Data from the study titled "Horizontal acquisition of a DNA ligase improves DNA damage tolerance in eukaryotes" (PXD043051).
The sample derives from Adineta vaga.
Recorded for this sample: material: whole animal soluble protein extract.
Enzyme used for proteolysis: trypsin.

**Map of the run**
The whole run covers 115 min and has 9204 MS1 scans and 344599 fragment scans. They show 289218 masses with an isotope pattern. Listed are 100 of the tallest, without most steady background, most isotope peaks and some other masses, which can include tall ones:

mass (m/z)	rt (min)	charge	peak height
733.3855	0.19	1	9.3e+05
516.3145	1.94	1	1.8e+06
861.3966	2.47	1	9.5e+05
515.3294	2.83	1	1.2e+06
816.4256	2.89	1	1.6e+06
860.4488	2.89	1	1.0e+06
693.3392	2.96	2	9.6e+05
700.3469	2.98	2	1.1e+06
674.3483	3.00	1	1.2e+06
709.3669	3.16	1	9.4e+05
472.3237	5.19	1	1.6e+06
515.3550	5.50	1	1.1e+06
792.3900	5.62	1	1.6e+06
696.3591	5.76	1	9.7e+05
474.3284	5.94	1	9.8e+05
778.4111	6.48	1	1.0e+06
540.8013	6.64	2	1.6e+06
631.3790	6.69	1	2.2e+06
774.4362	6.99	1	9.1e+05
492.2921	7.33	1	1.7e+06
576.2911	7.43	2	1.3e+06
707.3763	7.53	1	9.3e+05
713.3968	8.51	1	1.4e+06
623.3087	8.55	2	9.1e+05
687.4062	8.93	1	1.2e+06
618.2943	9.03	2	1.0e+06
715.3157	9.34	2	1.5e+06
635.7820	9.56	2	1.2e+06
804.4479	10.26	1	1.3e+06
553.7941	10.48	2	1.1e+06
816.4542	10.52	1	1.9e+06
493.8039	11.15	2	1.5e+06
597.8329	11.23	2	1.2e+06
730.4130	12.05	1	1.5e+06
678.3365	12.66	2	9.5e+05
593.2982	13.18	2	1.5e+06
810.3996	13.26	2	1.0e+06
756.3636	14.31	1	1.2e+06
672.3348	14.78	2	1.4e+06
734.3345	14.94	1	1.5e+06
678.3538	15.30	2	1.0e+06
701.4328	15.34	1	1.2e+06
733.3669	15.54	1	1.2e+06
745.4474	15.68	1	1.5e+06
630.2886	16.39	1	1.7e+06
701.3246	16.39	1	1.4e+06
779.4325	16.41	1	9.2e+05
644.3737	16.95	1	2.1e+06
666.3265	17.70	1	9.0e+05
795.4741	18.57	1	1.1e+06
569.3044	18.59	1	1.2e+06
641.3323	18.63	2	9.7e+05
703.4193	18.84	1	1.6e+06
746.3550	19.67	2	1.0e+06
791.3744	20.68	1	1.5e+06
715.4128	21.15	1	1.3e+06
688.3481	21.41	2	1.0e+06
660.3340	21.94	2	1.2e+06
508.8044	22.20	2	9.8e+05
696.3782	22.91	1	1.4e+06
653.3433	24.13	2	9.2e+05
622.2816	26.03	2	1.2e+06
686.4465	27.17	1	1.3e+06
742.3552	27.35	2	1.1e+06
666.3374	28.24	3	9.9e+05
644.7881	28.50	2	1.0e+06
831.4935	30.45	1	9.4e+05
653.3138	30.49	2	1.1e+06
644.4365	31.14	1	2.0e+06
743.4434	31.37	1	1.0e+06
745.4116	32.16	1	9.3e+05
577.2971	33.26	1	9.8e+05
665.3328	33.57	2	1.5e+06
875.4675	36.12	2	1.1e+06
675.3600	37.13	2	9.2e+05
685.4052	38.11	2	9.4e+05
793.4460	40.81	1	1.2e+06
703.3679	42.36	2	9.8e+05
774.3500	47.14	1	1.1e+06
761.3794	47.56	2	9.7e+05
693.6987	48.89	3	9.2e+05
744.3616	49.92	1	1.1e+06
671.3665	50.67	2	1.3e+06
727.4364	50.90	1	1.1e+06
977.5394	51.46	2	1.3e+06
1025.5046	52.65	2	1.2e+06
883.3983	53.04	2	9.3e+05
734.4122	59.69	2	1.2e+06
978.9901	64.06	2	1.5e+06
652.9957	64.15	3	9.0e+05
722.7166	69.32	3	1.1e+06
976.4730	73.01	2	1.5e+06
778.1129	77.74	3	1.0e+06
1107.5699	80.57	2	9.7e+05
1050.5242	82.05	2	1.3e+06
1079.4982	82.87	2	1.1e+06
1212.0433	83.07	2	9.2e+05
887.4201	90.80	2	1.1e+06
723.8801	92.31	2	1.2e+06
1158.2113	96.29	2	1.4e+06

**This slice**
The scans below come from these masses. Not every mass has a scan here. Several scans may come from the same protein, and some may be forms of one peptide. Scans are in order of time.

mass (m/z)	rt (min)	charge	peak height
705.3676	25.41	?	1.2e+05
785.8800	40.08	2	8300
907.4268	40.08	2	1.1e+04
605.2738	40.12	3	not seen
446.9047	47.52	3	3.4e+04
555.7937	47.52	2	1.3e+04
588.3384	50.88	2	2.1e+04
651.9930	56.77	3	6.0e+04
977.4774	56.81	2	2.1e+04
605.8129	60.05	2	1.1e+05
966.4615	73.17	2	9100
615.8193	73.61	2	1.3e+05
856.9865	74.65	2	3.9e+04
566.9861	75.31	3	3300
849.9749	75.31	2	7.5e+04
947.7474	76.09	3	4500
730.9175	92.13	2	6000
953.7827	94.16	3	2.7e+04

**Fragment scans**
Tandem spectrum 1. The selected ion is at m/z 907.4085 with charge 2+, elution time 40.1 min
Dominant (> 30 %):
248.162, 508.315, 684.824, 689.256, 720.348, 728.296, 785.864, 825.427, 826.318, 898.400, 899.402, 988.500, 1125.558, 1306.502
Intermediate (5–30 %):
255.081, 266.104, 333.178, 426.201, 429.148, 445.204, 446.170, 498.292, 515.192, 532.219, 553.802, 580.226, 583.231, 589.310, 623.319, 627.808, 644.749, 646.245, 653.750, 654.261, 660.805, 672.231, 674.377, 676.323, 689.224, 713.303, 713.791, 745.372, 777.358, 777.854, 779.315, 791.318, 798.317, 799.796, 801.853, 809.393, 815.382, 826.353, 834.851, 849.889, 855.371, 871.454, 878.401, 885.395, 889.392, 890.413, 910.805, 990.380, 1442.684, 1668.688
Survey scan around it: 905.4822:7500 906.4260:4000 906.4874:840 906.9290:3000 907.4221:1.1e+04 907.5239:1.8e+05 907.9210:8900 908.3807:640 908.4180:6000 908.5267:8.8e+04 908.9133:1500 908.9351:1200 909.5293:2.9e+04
Assigned peaks:
y(2) +TK	248.162
y(4) +FI	508.315
y(7) +TTD	825.427
y(8) +Y	988.500
y(9) +H	1125.558
y(10)^2 +E	627.808
y(11)^2 +N	684.824
y(12)^2 +A	720.348
y(13)^2 +M	785.864
b(4)	446.170
b(6) +NE	689.256
b(7) +H	826.318
b(11)	1306.502
b(11)^2	653.750
y(11)-17^2	676.323
y(13)-17^2	777.358
b(4)-17	429.148
b(6)-17	672.231
b(11)-18^2	644.749
a(7)	798.317
parent-18^2	898.400
y(13)-17^2 13C	777.854
Match: NEMANEHYTTDFITK
Estimated confidence: secure
Other candidates: n/a

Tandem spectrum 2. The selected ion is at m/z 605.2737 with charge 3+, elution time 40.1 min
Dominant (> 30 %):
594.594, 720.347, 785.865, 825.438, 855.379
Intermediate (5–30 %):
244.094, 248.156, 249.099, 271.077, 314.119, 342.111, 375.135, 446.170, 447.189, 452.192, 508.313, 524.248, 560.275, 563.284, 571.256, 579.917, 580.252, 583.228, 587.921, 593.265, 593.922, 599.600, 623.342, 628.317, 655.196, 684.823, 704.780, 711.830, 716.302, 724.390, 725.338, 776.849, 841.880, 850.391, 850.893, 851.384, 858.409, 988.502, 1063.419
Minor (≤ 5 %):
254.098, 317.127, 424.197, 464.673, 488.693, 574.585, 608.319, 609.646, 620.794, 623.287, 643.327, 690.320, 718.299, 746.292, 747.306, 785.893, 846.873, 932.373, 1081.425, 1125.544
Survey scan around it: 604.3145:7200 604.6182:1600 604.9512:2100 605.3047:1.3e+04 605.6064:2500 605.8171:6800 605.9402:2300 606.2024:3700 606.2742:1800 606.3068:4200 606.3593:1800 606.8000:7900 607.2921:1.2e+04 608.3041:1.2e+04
The same neutral mass as scan 1, in a different charge state and at about the same time. The peaks in common include that scan's b(4), y(4), y(7), y(8), y(11)^2, y(12)^2 and y(13)^2.
Assigned peaks:
y(4)	508.313
y(5) +D	623.342
y(6) +T	724.390
y(7) +T	825.438
y(8) +Y	988.502
y(9)^2 +H	563.284
y(11)^2 +NE	684.823
y(12)^2 +A	720.347
y(13)^2 +M	785.865
y(13)^3	524.248
y(14)^2 +E	850.391
b(2) +NE	244.094
b(3) +M	375.135
b(4) +A	446.170
y(12)-17^2	711.830
y(14)-17^2	841.880
parent-17^3	599.600
int. MAN	317.127
int. ANEH	452.192
y(14)^2 13C	850.893
Match: NEMANEHYTTDFITK
Estimated confidence: secure
Other candidates: n/a

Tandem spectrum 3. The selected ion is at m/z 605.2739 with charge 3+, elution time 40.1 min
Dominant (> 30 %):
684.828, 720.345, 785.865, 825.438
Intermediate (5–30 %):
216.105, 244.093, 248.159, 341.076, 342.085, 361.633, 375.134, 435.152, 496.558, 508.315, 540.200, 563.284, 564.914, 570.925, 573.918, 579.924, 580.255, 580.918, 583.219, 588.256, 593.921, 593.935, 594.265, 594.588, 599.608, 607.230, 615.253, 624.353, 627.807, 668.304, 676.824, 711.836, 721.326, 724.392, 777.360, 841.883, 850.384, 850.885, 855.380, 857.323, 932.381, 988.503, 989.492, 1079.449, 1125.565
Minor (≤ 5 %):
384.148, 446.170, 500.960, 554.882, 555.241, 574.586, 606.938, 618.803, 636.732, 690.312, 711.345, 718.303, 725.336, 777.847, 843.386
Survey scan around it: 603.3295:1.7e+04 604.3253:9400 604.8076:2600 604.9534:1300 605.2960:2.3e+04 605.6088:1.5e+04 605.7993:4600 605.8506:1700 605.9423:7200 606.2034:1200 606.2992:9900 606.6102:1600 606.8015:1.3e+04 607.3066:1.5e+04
The same precursor as scan 2 and at about the same time. Recurring here: scan 2's y(6), y(7), y(8), y(9)^2, y(11)^2, y(12)^2, y(13)^2 and y(14)^2.
Assigned peaks:
y(2) +TK	248.159
y(4) +FI	508.315
y(6) +TD	724.392
y(7) +T	825.438
y(8) +Y	988.503
y(9) +H	1125.565
y(9)^2	563.284
y(10)^2 +E	627.807
y(11)^2 +N	684.828
y(12)^2 +A	720.345
y(13)^2 +M	785.865
y(14)^2 +E	850.384
b(2) +NE	244.093
b(3) +M	375.134
b(4) +A	446.170
y(10)-18^2	618.803
y(12)-18^2	711.345
y(12)-17^2	711.836
y(13)-17^2	777.360
y(14)-17^2	841.883
y(14)^2 13C	850.885
Match: NEMANEHYTTDFITK
Estimated confidence: secure
Other candidates: n/a

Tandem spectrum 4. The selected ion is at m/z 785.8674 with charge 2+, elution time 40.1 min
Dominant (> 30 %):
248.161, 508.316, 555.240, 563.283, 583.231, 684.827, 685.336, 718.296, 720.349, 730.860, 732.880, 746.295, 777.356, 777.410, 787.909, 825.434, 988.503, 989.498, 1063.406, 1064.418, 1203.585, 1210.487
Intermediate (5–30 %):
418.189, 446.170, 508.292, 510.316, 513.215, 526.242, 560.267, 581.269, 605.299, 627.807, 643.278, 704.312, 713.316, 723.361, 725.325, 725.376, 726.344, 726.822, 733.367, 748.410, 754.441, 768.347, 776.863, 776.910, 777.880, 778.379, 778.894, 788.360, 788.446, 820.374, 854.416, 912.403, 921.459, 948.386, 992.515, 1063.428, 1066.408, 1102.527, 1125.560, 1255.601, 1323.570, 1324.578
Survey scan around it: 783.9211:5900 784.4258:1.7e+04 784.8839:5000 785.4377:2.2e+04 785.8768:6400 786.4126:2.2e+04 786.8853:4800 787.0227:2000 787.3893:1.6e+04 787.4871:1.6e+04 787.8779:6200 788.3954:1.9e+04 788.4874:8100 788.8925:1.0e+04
Compared with scan 2, this peptide measures about 243.08 Da lighter. Shared peaks include scan 2's y(4), y(7), y(8), y(9)^2, y(11)^2 and y(12)^2.
Assigned peaks:
y(2) +TK	248.161
y(4) +FI	508.316
y(7) +TTD	825.434
y(8) +Y	988.503
y(9) +H	1125.560
y(9)^2	563.283
y(10)^2 +E	627.807
y(11)^2 +N	684.827
y(12)^2 +A	720.349
b(4)	446.170
b(5) +H	583.231
b(6) +Y	746.295
b(8) +TT	948.386
b(10) +DF	1210.487
b(11) +I	1323.570
a(5)	555.240
a(6)	718.296
parent-18^2	776.863
parent-17^2	777.356
b(11) 13C	1324.578
Match: MANEHYTTDFITK
Estimated confidence: secure
Other candidates: n/a

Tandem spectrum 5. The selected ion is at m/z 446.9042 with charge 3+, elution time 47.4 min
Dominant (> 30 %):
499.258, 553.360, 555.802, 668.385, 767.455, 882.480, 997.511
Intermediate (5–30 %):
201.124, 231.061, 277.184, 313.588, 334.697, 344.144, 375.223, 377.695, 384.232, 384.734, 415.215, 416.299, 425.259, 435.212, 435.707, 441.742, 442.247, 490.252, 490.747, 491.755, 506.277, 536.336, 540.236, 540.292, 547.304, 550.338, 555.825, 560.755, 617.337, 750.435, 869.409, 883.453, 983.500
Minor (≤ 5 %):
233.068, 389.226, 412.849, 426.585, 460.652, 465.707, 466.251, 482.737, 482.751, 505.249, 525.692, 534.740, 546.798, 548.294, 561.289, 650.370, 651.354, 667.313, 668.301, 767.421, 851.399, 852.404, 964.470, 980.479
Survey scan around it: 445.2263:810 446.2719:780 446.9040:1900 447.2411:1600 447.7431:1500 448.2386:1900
Assigned peaks:
y(3) +LRK	416.299
y(4) +H	553.360
y(4)^2	277.184
y(5) +D	668.385
y(5)^2	334.697
y(6) +V	767.455
y(6)^2	384.232
y(7) +D	882.480
y(7)^2	441.742
y(8) +D	997.511
y(8)^2	499.258
y(9)^2 +I	555.802
y(4)-17	536.336
y(5)-18	650.370
y(5)-17	651.354
y(6)-17	750.435
y(6)-18^2	375.223
y(8)-17	980.479
y(8)-18^2	490.252
y(8)-17^2	490.747
y(9)-18^2	546.798
a(2)	201.124
int. DD	231.061
int. IDD	344.144
Match: DLIDDVDHLRK
Estimated confidence: secure
Other candidates: n/a

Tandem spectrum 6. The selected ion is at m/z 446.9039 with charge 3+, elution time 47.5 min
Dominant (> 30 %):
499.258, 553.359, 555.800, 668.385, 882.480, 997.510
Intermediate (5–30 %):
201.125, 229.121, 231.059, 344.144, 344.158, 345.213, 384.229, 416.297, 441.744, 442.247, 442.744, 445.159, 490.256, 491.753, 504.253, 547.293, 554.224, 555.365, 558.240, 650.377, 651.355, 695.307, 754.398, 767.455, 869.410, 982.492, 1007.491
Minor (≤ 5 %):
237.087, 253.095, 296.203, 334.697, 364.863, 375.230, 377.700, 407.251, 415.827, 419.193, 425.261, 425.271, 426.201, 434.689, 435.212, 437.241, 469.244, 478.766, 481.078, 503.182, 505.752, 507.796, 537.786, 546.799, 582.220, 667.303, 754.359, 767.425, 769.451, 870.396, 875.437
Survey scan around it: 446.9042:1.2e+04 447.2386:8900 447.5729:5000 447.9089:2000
Same precursor as scan 5 and at about the same time. The peaks in common include that scan's y(5)^2, y(6), y(6)^2, y(7), y(7)^2, y(8), y(8)^2 and y(9)^2.
Assigned peaks:
y(3) +LRK	416.297
y(4) +H	553.359
y(5) +D	668.385
y(5)^2	334.697
y(6) +V	767.455
y(6)^2	384.229
y(7) +D	882.480
y(7)^2	441.744
y(8) +D	997.510
y(8)^2	499.258
y(9)^2 +I	555.800
b(2) +DL	229.121
y(5)-18	650.377
y(5)-17	651.355
y(8)-18^2	490.256
y(9)-18^2	546.799
a(2)	201.125
int. DH	253.095
int. IDD	344.144
int. HLR	407.251
int. DDVD	445.159
Match: DLIDDVDHLRK
Estimated confidence: secure
Other candidates: n/a

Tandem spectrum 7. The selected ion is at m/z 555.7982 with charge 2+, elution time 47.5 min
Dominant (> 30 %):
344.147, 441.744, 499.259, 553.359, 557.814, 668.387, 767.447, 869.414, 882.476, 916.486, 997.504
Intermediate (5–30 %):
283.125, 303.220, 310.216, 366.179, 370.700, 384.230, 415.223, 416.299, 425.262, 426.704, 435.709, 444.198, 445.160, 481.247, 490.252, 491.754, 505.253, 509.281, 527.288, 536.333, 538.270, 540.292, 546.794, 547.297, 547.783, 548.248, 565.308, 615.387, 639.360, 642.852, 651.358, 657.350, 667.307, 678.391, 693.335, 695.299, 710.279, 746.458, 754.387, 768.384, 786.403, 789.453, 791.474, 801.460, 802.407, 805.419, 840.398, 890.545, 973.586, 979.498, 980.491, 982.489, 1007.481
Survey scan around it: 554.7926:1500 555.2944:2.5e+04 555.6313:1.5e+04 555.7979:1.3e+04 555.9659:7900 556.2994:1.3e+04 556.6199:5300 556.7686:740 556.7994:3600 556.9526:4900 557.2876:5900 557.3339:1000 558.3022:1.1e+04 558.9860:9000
Relative to scan 6, this peptide measures about 228.11 Da lighter. The two peak together, so the shorter may have broken off the longer in the ion source. The peaks in common include scan 6's y(4), y(5), y(6), y(6)^2, y(7), y(7)^2, y(8) and y(8)^2.
Assigned peaks:
y(3) +LRK	416.299
y(4) +H	553.359
y(5) +D	668.387
y(6) +V	767.447
y(6)^2	384.230
y(7) +D	882.476
y(7)^2	441.744
y(8) +D	997.504
y(8)^2	499.259
b(3) +IDD	344.147
b(6) +VDH	695.299
y(4)-17	536.333
y(5)-17	651.358
y(8)-18	979.498
y(8)-17	980.491
y(8)-18^2	490.252
a(6)	667.307
parent-18^2	546.794
int. DHL	366.179
int. DDVD	445.160
Match: IDDVDHLRK
Estimated confidence: secure
Other candidates: n/a

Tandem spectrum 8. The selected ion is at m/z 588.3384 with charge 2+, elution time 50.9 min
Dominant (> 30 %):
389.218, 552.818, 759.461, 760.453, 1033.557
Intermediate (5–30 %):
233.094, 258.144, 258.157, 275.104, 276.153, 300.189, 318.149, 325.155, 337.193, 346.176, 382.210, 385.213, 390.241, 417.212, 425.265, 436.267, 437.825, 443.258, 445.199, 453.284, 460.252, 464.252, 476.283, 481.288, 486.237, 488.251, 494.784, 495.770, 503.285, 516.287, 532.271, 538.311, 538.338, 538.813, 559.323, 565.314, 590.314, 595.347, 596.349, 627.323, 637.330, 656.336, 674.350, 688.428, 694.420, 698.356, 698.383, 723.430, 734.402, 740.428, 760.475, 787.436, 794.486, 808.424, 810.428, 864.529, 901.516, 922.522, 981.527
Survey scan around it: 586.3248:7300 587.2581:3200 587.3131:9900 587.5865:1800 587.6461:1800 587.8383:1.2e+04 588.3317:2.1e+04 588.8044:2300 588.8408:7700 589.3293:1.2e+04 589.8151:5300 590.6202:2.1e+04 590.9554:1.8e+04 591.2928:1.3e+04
Assigned peaks:
y(2) +EK	276.153
y(6)	688.428
y(7) +A	759.461
y(8) +Y	922.522
y(9)^2 +T[Dehydrated]	503.285
y(10)^2 +V	552.818
b(4)	417.212
b(5) +A	488.251
b(7) +VS	674.350
b(8) +L	787.436
y(2)-18	258.144
b(7)-18	656.336
a(4)	389.218
a(5)	460.252
int. VSL	300.189
int. VT[Dehydrated]Y	346.176
Match: AVT[Dehydrated]YAVSLIEK
Estimated confidence: probable
Other candidates: n/a

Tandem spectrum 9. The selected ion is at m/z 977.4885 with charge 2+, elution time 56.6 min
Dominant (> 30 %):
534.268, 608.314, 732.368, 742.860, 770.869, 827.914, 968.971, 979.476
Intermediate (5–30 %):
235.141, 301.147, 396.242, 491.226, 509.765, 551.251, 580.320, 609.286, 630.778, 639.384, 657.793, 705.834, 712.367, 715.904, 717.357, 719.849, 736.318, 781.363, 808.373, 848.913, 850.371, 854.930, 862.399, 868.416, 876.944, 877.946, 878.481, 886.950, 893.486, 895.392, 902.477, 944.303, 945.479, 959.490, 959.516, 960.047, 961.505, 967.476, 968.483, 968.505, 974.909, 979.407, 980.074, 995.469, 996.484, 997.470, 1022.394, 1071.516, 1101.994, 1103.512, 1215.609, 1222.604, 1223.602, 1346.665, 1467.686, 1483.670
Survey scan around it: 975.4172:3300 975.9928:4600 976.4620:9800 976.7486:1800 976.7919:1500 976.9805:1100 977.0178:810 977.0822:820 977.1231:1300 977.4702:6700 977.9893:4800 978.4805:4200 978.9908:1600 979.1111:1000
Assigned peaks:
y(4)	534.268
y(6) +PT	732.368
y(8) +GL	902.477
y(9) +G	959.490
y(11) +QQ	1215.609
y(12) +M	1346.665
y(14)^2 +GH	770.869
y(16)^2 +VL	876.944
b(3) +SNV	301.147
b(6) +LGH	608.314
b(9) +MQQ	995.469
b(12) +GGL	1222.604
y(16)-17^2	868.416
a(6)	580.320
a(9)	967.476
parent-18^2	968.483
parent-17^2	968.971
b(12) 13C	1223.602
Match: SNVLGHMQQGGLPTPFDR
Estimated confidence: secure
Other candidates: n/a

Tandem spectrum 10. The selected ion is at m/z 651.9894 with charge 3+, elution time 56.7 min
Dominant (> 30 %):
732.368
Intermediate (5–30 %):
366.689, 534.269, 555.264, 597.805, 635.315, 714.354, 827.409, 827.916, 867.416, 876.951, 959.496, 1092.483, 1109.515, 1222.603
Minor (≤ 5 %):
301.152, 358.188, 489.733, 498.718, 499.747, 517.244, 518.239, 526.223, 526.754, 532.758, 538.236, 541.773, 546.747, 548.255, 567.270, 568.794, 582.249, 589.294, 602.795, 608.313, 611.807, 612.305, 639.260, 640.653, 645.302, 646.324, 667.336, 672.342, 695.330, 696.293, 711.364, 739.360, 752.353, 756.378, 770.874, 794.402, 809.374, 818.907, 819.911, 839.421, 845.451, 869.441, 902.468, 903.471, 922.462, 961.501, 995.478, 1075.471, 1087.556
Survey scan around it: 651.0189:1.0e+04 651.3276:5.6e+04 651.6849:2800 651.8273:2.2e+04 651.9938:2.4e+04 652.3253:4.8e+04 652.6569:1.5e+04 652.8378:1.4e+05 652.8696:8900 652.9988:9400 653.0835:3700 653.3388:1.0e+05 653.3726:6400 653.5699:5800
The same neutral mass as scan 9, in a different charge state and at about the same time. The peaks in common include scan 9's b(9), b(12), y(4), y(6), y(8), y(9), y(14)^2 and y(16)^2.
Assigned peaks:
y(4)	534.269
y(5) +T	635.315
y(6) +P	732.368
y(6)^2	366.689
y(7) +L	845.451
y(8) +G	902.468
y(9) +G	959.496
y(10) +Q	1087.556
y(14)^2	770.874
y(15)^2 +L	827.409
y(16)^2 +V	876.951
b(3) +SNV	301.152
b(6) +LGH	608.313
b(7) +M	739.360
b(8) +Q	867.416
b(9) +Q	995.478
b(10)^2 +G	526.754
b(11) +G	1109.515
b(11)^2	555.264
b(12) +L	1222.603
b(12)^2	611.807
y(4)-17	517.244
y(6)-18	714.354
y(15)-17^2	818.907
b(9)-17^2	489.733
b(10)-17^2	518.239
b(11)-17	1092.483
b(11)-17^2	546.747
b(12)-18^2	602.795
a(7)	711.364
a(8)	839.421
parent-17^3	646.324
b(12)^2 13C	612.305
y(15)^2 13C	827.916
Match: SNVLGHMQQGGLPTPFDR
Estimated confidence: secure
Other candidates: n/a

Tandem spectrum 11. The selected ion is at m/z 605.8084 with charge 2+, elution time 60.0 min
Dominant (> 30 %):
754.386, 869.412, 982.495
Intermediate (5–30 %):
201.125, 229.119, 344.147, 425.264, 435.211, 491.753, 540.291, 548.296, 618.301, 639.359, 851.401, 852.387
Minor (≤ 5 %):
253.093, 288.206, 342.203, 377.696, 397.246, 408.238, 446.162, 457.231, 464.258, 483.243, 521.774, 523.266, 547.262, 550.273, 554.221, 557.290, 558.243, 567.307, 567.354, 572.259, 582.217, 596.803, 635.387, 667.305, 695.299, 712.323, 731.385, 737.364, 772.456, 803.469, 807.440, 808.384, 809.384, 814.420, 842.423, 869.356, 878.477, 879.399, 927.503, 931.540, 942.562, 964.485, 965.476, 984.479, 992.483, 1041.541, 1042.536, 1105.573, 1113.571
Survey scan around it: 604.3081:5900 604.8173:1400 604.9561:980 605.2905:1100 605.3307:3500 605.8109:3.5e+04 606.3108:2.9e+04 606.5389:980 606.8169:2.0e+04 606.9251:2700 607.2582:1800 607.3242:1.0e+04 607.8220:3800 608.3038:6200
Relative to scan 6, the neutral mass is about 128.09 Da lighter. Recurring here: scan 6's b(2). Moved by the same mass: scan 6's y(3) to 288.206 (y(2) here), y(4) to 425.264 (y(3) here), y(5) to 540.291 (y(4) here), y(6) to 639.359 (y(5) here), y(7) to 754.386 (y(6) here).
Assigned peaks:
y(2) +LR	288.206
y(3) +H	425.264
y(4) +D	540.291
y(5) +V	639.359
y(6) +D	754.386
y(6)^2	377.696
y(7) +D	869.412
y(7)^2	435.211
y(8) +I	982.495
y(8)^2	491.753
y(9)^2 +L	548.296
b(2) +DL	229.119
b(3) +I	342.203
b(4) +D	457.231
b(5) +D	572.259
y(3)-17	408.238
y(4)-17	523.266
y(6)-17	737.364
y(7)-18	851.401
y(7)-17	852.387
y(8)-18	964.485
y(8)-17	965.476
y(8)-17^2	483.243
a(2)	201.125
parent-18^2	596.803
int. DH	253.093
int. IDD	344.147
Match: DLIDDVDHLR
Estimated confidence: secure
Other candidates: n/a

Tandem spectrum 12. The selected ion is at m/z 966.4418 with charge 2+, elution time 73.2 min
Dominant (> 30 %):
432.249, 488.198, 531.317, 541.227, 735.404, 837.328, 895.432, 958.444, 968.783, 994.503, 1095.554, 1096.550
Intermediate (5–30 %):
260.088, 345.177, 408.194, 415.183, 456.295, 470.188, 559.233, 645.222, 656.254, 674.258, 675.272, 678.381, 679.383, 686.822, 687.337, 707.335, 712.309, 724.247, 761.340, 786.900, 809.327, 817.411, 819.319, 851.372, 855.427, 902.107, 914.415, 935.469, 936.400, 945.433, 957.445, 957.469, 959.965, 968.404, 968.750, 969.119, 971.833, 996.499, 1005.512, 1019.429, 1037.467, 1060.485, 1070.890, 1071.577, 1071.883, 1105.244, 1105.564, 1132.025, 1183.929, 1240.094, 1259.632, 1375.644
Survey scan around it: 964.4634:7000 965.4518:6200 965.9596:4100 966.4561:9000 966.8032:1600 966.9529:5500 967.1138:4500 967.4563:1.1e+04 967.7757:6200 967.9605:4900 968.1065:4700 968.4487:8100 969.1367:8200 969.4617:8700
Assigned peaks:
y(4)	432.249
y(5) +V	531.317
y(6) +F	678.381
y(7) +G	735.404
y(8) +C[Carbamidomethyl]	895.432
y(9) +V	994.503
y(10) +T	1095.554
b(3) +SGD	260.088
b(5) +ID	488.198
b(6) +A	559.233
b(7) +D	674.258
b(8) +Y	837.328
y(17)-17^2	914.415
b(5)-18	470.188
b(6)-18	541.227
b(7)-18	656.254
b(8)-18	819.319
b(10)-18	1019.429
a(8)	809.327
parent-18^2	957.445
int. DIDA	415.183
y(10) 13C	1096.550
Match: SGDIDADYTVC[Carbamidomethyl]GFVLDGK
Estimated confidence: secure
Other candidates: n/a

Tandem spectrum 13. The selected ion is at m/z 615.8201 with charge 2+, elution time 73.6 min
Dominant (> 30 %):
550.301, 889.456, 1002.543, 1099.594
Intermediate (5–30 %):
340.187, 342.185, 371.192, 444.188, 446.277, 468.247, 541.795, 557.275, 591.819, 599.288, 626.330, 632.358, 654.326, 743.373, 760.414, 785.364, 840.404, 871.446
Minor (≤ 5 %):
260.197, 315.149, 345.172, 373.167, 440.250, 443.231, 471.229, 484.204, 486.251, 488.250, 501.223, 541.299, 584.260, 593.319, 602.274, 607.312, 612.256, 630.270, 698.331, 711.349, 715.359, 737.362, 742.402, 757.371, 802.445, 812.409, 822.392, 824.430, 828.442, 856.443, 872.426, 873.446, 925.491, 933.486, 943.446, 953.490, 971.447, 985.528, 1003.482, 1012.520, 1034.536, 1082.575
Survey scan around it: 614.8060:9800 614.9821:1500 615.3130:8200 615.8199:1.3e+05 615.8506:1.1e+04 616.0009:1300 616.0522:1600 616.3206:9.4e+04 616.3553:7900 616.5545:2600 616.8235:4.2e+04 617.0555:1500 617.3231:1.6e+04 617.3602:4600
Assigned peaks:
y(2) +LK	260.197
y(3) +W	446.277
y(4) +W	632.358
y(5) +Q	760.414
y(6) +E	889.456
y(7) +L	1002.543
y(8) +P	1099.594
y(8)^2	550.301
b(3) +MPL	342.185
b(4) +E	471.229
b(5) +Q	599.288
b(6) +W	785.364
b(7) +W	971.447
y(6)-18	871.446
y(6)-17	872.426
y(8)-17	1082.575
y(8)-18^2	541.299
a(4)	443.231
a(6)	757.371
a(7)	943.446
parent-17^2	607.312
int. PLE	340.187
int. WW-28	345.172
int. LEQ	371.192
int. WW	373.167
int. EQW	444.188
int. PLEQ	468.247
int. WWL	486.251
int. QWW	501.223
int. LEQW	557.275
int. EQWW	630.270
int. PLEQW	654.326
int. PLEQWW	840.404
Match: MPLEQWWLK
Estimated confidence: secure
Other candidates: n/a

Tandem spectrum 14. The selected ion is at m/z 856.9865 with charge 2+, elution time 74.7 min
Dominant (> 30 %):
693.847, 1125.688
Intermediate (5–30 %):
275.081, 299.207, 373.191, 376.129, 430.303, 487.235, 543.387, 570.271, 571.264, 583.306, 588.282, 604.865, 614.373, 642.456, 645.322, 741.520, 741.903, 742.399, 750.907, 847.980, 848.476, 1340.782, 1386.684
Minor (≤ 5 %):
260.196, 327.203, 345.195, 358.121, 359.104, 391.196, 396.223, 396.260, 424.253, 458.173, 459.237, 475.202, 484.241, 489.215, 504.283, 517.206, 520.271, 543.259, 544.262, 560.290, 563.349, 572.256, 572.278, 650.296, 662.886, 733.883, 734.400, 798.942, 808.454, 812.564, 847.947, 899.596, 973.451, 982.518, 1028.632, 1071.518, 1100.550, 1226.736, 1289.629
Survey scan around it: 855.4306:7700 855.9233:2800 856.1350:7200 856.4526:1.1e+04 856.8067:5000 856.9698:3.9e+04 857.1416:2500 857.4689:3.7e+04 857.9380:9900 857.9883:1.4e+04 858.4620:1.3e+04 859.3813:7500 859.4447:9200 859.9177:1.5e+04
Assigned peaks:
y(2) +LK	260.196
y(4) +GL	430.303
y(5) +L	543.387
y(6) +V	642.456
y(7) +V	741.520
y(8) +A	812.564
y(9) +S	899.596
y(10) +E	1028.632
y(11) +P	1125.688
y(11)^2	563.349
y(12) +T	1226.736
y(13) +N	1340.782
b(3) +VVC[Propionamide]	373.191
b(4) +N	487.235
b(5) +T	588.282
b(10)	1071.518
y(12)-18^2	604.865
y(15)-17^2	798.942
b(5)-18	570.271
a(3)	345.195
a(4)	459.237
a(5)	560.290
parent-18^2	847.980
parent-17^2	848.476
int. PESAV	484.241
int. VC[Propionamide]NT	489.215
int. PESAVV	583.306
Match: VVC[Propionamide]NTPESAVVLGLLK
Estimated confidence: favoured
Other candidates: n/a

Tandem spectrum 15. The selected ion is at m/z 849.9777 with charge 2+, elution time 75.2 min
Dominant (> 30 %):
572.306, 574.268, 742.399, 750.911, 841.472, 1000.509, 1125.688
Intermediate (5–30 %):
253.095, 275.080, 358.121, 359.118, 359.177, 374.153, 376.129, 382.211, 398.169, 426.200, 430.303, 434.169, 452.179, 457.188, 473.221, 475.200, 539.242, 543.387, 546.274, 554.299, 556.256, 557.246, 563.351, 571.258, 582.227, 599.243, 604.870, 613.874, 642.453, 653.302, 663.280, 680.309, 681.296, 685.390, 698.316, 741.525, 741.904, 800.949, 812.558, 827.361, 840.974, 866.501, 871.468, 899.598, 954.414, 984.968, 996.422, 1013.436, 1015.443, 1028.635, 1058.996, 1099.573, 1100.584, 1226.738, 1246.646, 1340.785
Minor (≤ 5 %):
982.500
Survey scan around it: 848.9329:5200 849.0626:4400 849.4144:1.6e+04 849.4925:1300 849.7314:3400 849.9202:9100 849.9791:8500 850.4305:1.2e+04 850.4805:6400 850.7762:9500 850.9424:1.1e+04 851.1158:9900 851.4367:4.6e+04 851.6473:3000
Assigned peaks:
y(4)	430.303
y(5) +L	543.387
y(6) +V	642.453
y(7) +V	741.525
y(8) +A	812.558
y(9) +S	899.598
y(10) +E	1028.635
y(11) +P	1125.688
y(11)^2	563.351
y(12) +T	1226.738
y(12)^2	613.874
y(13) +N	1340.785
y(14)^2 +C[Carbamidomethyl]	750.911
b(3) +VVC[Carbamidomethyl]	359.177
b(4) +N	473.221
b(5) +T	574.268
y(12)-18^2	604.870
y(14)-18^2	741.904
y(14)-17^2	742.399
b(5)-18	556.256
b(5)-17	557.246
b(6)-18	653.302
a(5)	546.274
parent-18^2	840.974
parent-17^2	841.472
int. C[Carbamidomethyl]N	275.080
int. C[Carbamidomethyl]NT-18	358.121
int. VC[Carbamidomethyl]N	374.153
int. C[Carbamidomethyl]NT	376.129
int. VC[Carbamidomethyl]NT	475.200
Match: VVC[Carbamidomethyl]NTPESAVVLGLLK
Estimated confidence: secure
Other candidates: n/a

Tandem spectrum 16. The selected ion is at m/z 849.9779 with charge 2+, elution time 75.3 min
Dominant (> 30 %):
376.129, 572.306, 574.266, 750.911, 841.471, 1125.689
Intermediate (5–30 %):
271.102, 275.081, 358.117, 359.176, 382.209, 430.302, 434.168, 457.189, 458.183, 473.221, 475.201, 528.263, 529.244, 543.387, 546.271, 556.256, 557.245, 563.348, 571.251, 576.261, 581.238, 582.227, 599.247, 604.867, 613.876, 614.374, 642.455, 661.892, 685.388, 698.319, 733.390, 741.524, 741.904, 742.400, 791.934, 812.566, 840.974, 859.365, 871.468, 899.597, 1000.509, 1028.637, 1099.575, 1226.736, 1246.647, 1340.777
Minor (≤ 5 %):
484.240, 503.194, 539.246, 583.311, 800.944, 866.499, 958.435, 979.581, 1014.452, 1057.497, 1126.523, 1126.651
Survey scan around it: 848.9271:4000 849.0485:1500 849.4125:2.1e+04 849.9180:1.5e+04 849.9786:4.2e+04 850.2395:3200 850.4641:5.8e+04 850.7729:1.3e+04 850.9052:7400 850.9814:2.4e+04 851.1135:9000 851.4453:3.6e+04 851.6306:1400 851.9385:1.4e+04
The same precursor as scan 15 and at about the same time. The peaks in common include scan 15's y(9), y(10), y(11), y(11)^2, y(12), y(12)^2, y(13) and y(14)^2.
Assigned peaks:
y(4)	430.302
y(5) +L	543.387
y(6) +V	642.455
y(7) +V	741.524
y(8) +A	812.566
y(9) +S	899.597
y(10) +E	1028.637
y(11) +P	1125.689
y(11)^2	563.348
y(12) +T	1226.736
y(12)^2	613.876
y(13) +N	1340.777
y(14)^2 +C[Carbamidomethyl]	750.911
b(3) +VVC[Carbamidomethyl]	359.176
b(4) +N	473.221
b(5) +T	574.266
b(9)	958.435
b(10) +V	1057.497
y(12)-18^2	604.867
y(13)-18^2	661.892
y(14)-18^2	741.904
y(14)-17^2	742.400
y(15)-17^2	791.934
b(5)-18	556.256
b(5)-17	557.245
a(5)	546.271
parent-18^2	840.974
parent-17^2	841.471
int. C[Carbamidomethyl]N	275.081
int. C[Carbamidomethyl]NT-18	358.117
int. C[Carbamidomethyl]NT	376.129
int. VC[Carbamidomethyl]NT	475.201
int. PESAV	484.240
int. PESAVV	583.311
y(12)^2 13C	614.374
Match: VVC[Carbamidomethyl]NTPESAVVLGLLK
Estimated confidence: secure
Other candidates: n/a

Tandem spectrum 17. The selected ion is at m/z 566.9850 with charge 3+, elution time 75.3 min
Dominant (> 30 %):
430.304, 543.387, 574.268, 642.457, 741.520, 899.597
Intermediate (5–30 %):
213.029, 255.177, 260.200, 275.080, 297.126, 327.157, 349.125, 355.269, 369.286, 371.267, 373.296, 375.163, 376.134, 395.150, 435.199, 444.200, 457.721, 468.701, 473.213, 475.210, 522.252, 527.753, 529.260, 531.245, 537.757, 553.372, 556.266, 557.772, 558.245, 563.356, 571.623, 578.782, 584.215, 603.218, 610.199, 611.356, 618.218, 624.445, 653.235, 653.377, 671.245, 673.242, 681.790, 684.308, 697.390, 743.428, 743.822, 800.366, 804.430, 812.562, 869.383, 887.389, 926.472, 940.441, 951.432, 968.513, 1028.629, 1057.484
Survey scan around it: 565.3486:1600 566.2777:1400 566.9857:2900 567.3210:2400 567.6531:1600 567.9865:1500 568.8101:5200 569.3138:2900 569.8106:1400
Same neutral mass as scan 15, in a different charge state and at about the same time. The peaks in common include that scan's y(4), y(5), y(6), y(7), y(8), y(9), y(10) and y(11)^2.
Assigned peaks:
y(2) +LK	260.200
y(4) +GL	430.304
y(5) +L	543.387
y(6) +V	642.457
y(7) +V	741.520
y(7)^2	371.267
y(8) +A	812.562
y(9) +S	899.597
y(10) +E	1028.629
y(11)^2 +P	563.356
b(4)	473.213
b(5) +T	574.268
b(7) +PE	800.366
b(8) +S	887.389
b(10) +AV	1057.484
y(3)-18	355.269
b(8)-18	869.383
int. C[Carbamidomethyl]N	275.080
Match: VVC[Carbamidomethyl]NTPESAVVLGLLK
Estimated confidence: secure
Other candidates: n/a

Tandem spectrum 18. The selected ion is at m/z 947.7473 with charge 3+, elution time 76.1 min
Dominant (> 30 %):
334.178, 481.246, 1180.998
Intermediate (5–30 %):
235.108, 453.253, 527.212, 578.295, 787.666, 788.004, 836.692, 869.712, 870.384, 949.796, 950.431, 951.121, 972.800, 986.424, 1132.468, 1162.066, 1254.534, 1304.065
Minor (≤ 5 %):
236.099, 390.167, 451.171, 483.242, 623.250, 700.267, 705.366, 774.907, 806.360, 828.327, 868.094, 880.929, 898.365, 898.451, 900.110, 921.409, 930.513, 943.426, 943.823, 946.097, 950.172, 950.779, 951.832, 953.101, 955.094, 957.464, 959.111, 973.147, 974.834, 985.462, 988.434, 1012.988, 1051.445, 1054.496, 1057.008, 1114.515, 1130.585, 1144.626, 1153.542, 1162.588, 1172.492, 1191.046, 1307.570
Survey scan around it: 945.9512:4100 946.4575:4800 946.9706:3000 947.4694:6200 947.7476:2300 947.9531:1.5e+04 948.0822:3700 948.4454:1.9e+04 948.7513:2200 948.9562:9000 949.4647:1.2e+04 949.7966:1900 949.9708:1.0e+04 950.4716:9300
Assigned peaks:
y(5)	700.267
y(6) +Q	828.327
y(13)^2	870.384
y(15)^2 +MT	986.424
y(17)^2 +YE	1132.468
y(18)^2 +P	1180.998
y(19)^2 +F	1254.534
y(19)^3	836.692
y(20)^2 +V	1304.065
y(20)^3	869.712
b(2) +SF	235.108
b(3) +V	334.178
b(4) +F	481.246
b(5) +P	578.295
y(8)-18	1051.445
y(18)-17^2	1172.492
a(4)	453.253
int. PYE	390.167
Match: SFVFPYEMTEFHQEQLQC[Carbamidomethyl]YSDR
Estimated confidence: probable
Other candidates: n/a

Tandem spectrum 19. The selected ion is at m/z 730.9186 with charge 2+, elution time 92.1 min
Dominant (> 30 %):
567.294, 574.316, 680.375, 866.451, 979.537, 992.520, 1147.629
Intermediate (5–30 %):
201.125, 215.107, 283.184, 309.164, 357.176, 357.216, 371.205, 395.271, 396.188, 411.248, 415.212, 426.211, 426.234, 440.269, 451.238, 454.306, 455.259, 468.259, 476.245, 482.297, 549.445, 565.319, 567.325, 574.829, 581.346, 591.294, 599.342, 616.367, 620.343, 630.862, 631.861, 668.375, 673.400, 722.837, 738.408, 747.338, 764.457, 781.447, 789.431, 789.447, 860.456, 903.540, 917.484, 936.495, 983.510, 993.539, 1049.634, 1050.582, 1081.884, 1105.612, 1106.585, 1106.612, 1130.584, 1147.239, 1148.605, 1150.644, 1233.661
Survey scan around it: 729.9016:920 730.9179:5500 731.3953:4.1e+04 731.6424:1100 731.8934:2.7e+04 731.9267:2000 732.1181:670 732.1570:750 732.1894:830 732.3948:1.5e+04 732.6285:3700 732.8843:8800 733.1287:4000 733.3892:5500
Assigned peaks:
y(5)	567.294
y(6) +L	680.375
y(7) +W	866.451
y(8) +L	979.537
y(9) +A	1050.582
y(10) +P	1147.629
y(10)^2	574.316
y(11)^2 +L	630.862
b(2) +SL	201.125
b(5) +LPA	482.297
b(7) +LW	781.447
y(10)-17	1130.584
y(10)-18^2	565.319
a(5)	454.306
int. PALW	468.259
int. PALWL	581.346
int. PALWLS	668.375
Match: SLLPALWLSTGFR
Estimated confidence: secure
Other candidates: n/a
Further peaks fit a co-eluting peptide: DIGAIGFDLWQVK (2+), giving b(4) 357.176, y(5) 673.400, y(8) 992.520, y(9) 1105.612, y(11) 1233.661

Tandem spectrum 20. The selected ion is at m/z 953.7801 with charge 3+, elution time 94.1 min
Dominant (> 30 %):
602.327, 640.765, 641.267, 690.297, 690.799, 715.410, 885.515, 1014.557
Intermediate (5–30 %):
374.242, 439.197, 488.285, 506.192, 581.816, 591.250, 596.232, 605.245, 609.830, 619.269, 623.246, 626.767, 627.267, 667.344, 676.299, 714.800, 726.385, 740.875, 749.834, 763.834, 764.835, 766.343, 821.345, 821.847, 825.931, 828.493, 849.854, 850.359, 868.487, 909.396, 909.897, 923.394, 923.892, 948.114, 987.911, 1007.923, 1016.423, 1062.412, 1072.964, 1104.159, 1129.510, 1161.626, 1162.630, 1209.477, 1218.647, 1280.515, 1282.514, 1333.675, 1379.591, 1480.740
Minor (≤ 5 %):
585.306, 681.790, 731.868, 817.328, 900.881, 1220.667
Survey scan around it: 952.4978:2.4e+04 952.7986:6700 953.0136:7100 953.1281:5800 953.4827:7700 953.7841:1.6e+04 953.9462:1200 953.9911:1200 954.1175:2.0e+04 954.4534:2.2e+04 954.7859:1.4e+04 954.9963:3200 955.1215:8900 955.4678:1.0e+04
Assigned peaks:
y(3) +QVK	374.242
y(4) +N	488.285
y(5) +N	602.327
y(15)^2	825.931
b(5)	623.246
b(7) +GH	817.328
b(9) +NM	1062.412
b(10) +F	1209.477
b(10)^2	605.245
b(11) +A	1280.515
b(11)^2	640.765
b(20)^2	1129.510
y(5)-17	585.306
b(10)-18^2	596.232
parent-17^3	948.114
b(11)^2 13C	641.267
Match: YGLC[Carbamidomethyl]EGHNMFAIFDGFEGLVNNQVK
Estimated confidence: probable
Other candidates: n/a

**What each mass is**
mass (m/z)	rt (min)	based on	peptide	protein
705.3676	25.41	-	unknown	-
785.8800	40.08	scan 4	MANEHYTTDFITK	ATP-dependent 6-phosphofructokinase (A0A814UDW0)
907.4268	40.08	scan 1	NEMANEHYTTDFITK	ATP-dependent 6-phosphofructokinase (A0A814UDW0)
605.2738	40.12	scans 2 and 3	NEMANEHYTTDFITK	ATP-dependent 6-phosphofructokinase (A0A814UDW0)
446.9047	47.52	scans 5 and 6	DLIDDVDHLRK	ATP-dependent 6-phosphofructokinase (A0A814UDW0)
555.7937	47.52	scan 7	IDDVDHLRK	ATP-dependent 6-phosphofructokinase (A0A814UDW0)
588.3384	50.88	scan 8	AVT[Dehydrated]YAVSLIEK	ATP-dependent 6-phosphofructokinase (A0A814UDW0)
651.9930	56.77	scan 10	SNVLGHMQQGGLPTPFDR	ATP-dependent 6-phosphofructokinase (A0A814UDW0)
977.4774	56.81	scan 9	SNVLGHMQQGGLPTPFDR	ATP-dependent 6-phosphofructokinase (A0A814UDW0)
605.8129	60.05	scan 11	DLIDDVDHLR	ATP-dependent 6-phosphofructokinase (A0A814UDW0)
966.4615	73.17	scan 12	SGDIDADYTVC[Carbamidomethyl]GFVLDGK	Uncharacterized protein (A0A815NRE1)
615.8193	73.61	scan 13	MPLEQWWLK	ATP-dependent 6-phosphofructokinase (A0A814UDW0)
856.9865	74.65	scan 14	VVC[Propionamide]NTPESAVVLGLLK (uncertain)	ATP-dependent 6-phosphofructokinase (A0A814UDW0), if the peptide is right
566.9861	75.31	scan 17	VVC[Carbamidomethyl]NTPESAVVLGLLK	ATP-dependent 6-phosphofructokinase (A0A814UDW0)
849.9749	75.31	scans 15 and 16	VVC[Carbamidomethyl]NTPESAVVLGLLK	ATP-dependent 6-phosphofructokinase (A0A814UDW0)
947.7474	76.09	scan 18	SFVFPYEMTEFHQEQLQC[Carbamidomethyl]YSDR	Uncharacterized protein (A0A815NRE1)
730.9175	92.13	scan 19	SLLPALWLSTGFR	Uncharacterized protein (A0A815NRE1)
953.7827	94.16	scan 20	YGLC[Carbamidomethyl]EGHNMFAIFDGFEGLVNNQVK	ATP-dependent 6-phosphofructokinase (A0A814UDW0)

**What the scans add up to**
- Scans 1, 2, 3, 4, 5, 6, 7, 8, 9, 10, 11, 13, 15, 16, 17 and 20: 10 peptides of ATP-dependent 6-phosphofructokinase (EDS130_LOCUS23682, A0A814UDW0, Adineta ricciae). These scans cover residues 496-520, 676-686, 700-714, 728-745, 755-765, 773-788 and 809-817 of its 846 residues. Scan 14 may belong here too.
- Scans 12, 18 and 19: 3 peptides of Uncharacterized protein (JYZ213_LOCUS40160, A0A815NRE1, Adineta steineri). These scans cover residues 96-108, 207-228 and 380-397 of its 761 residues.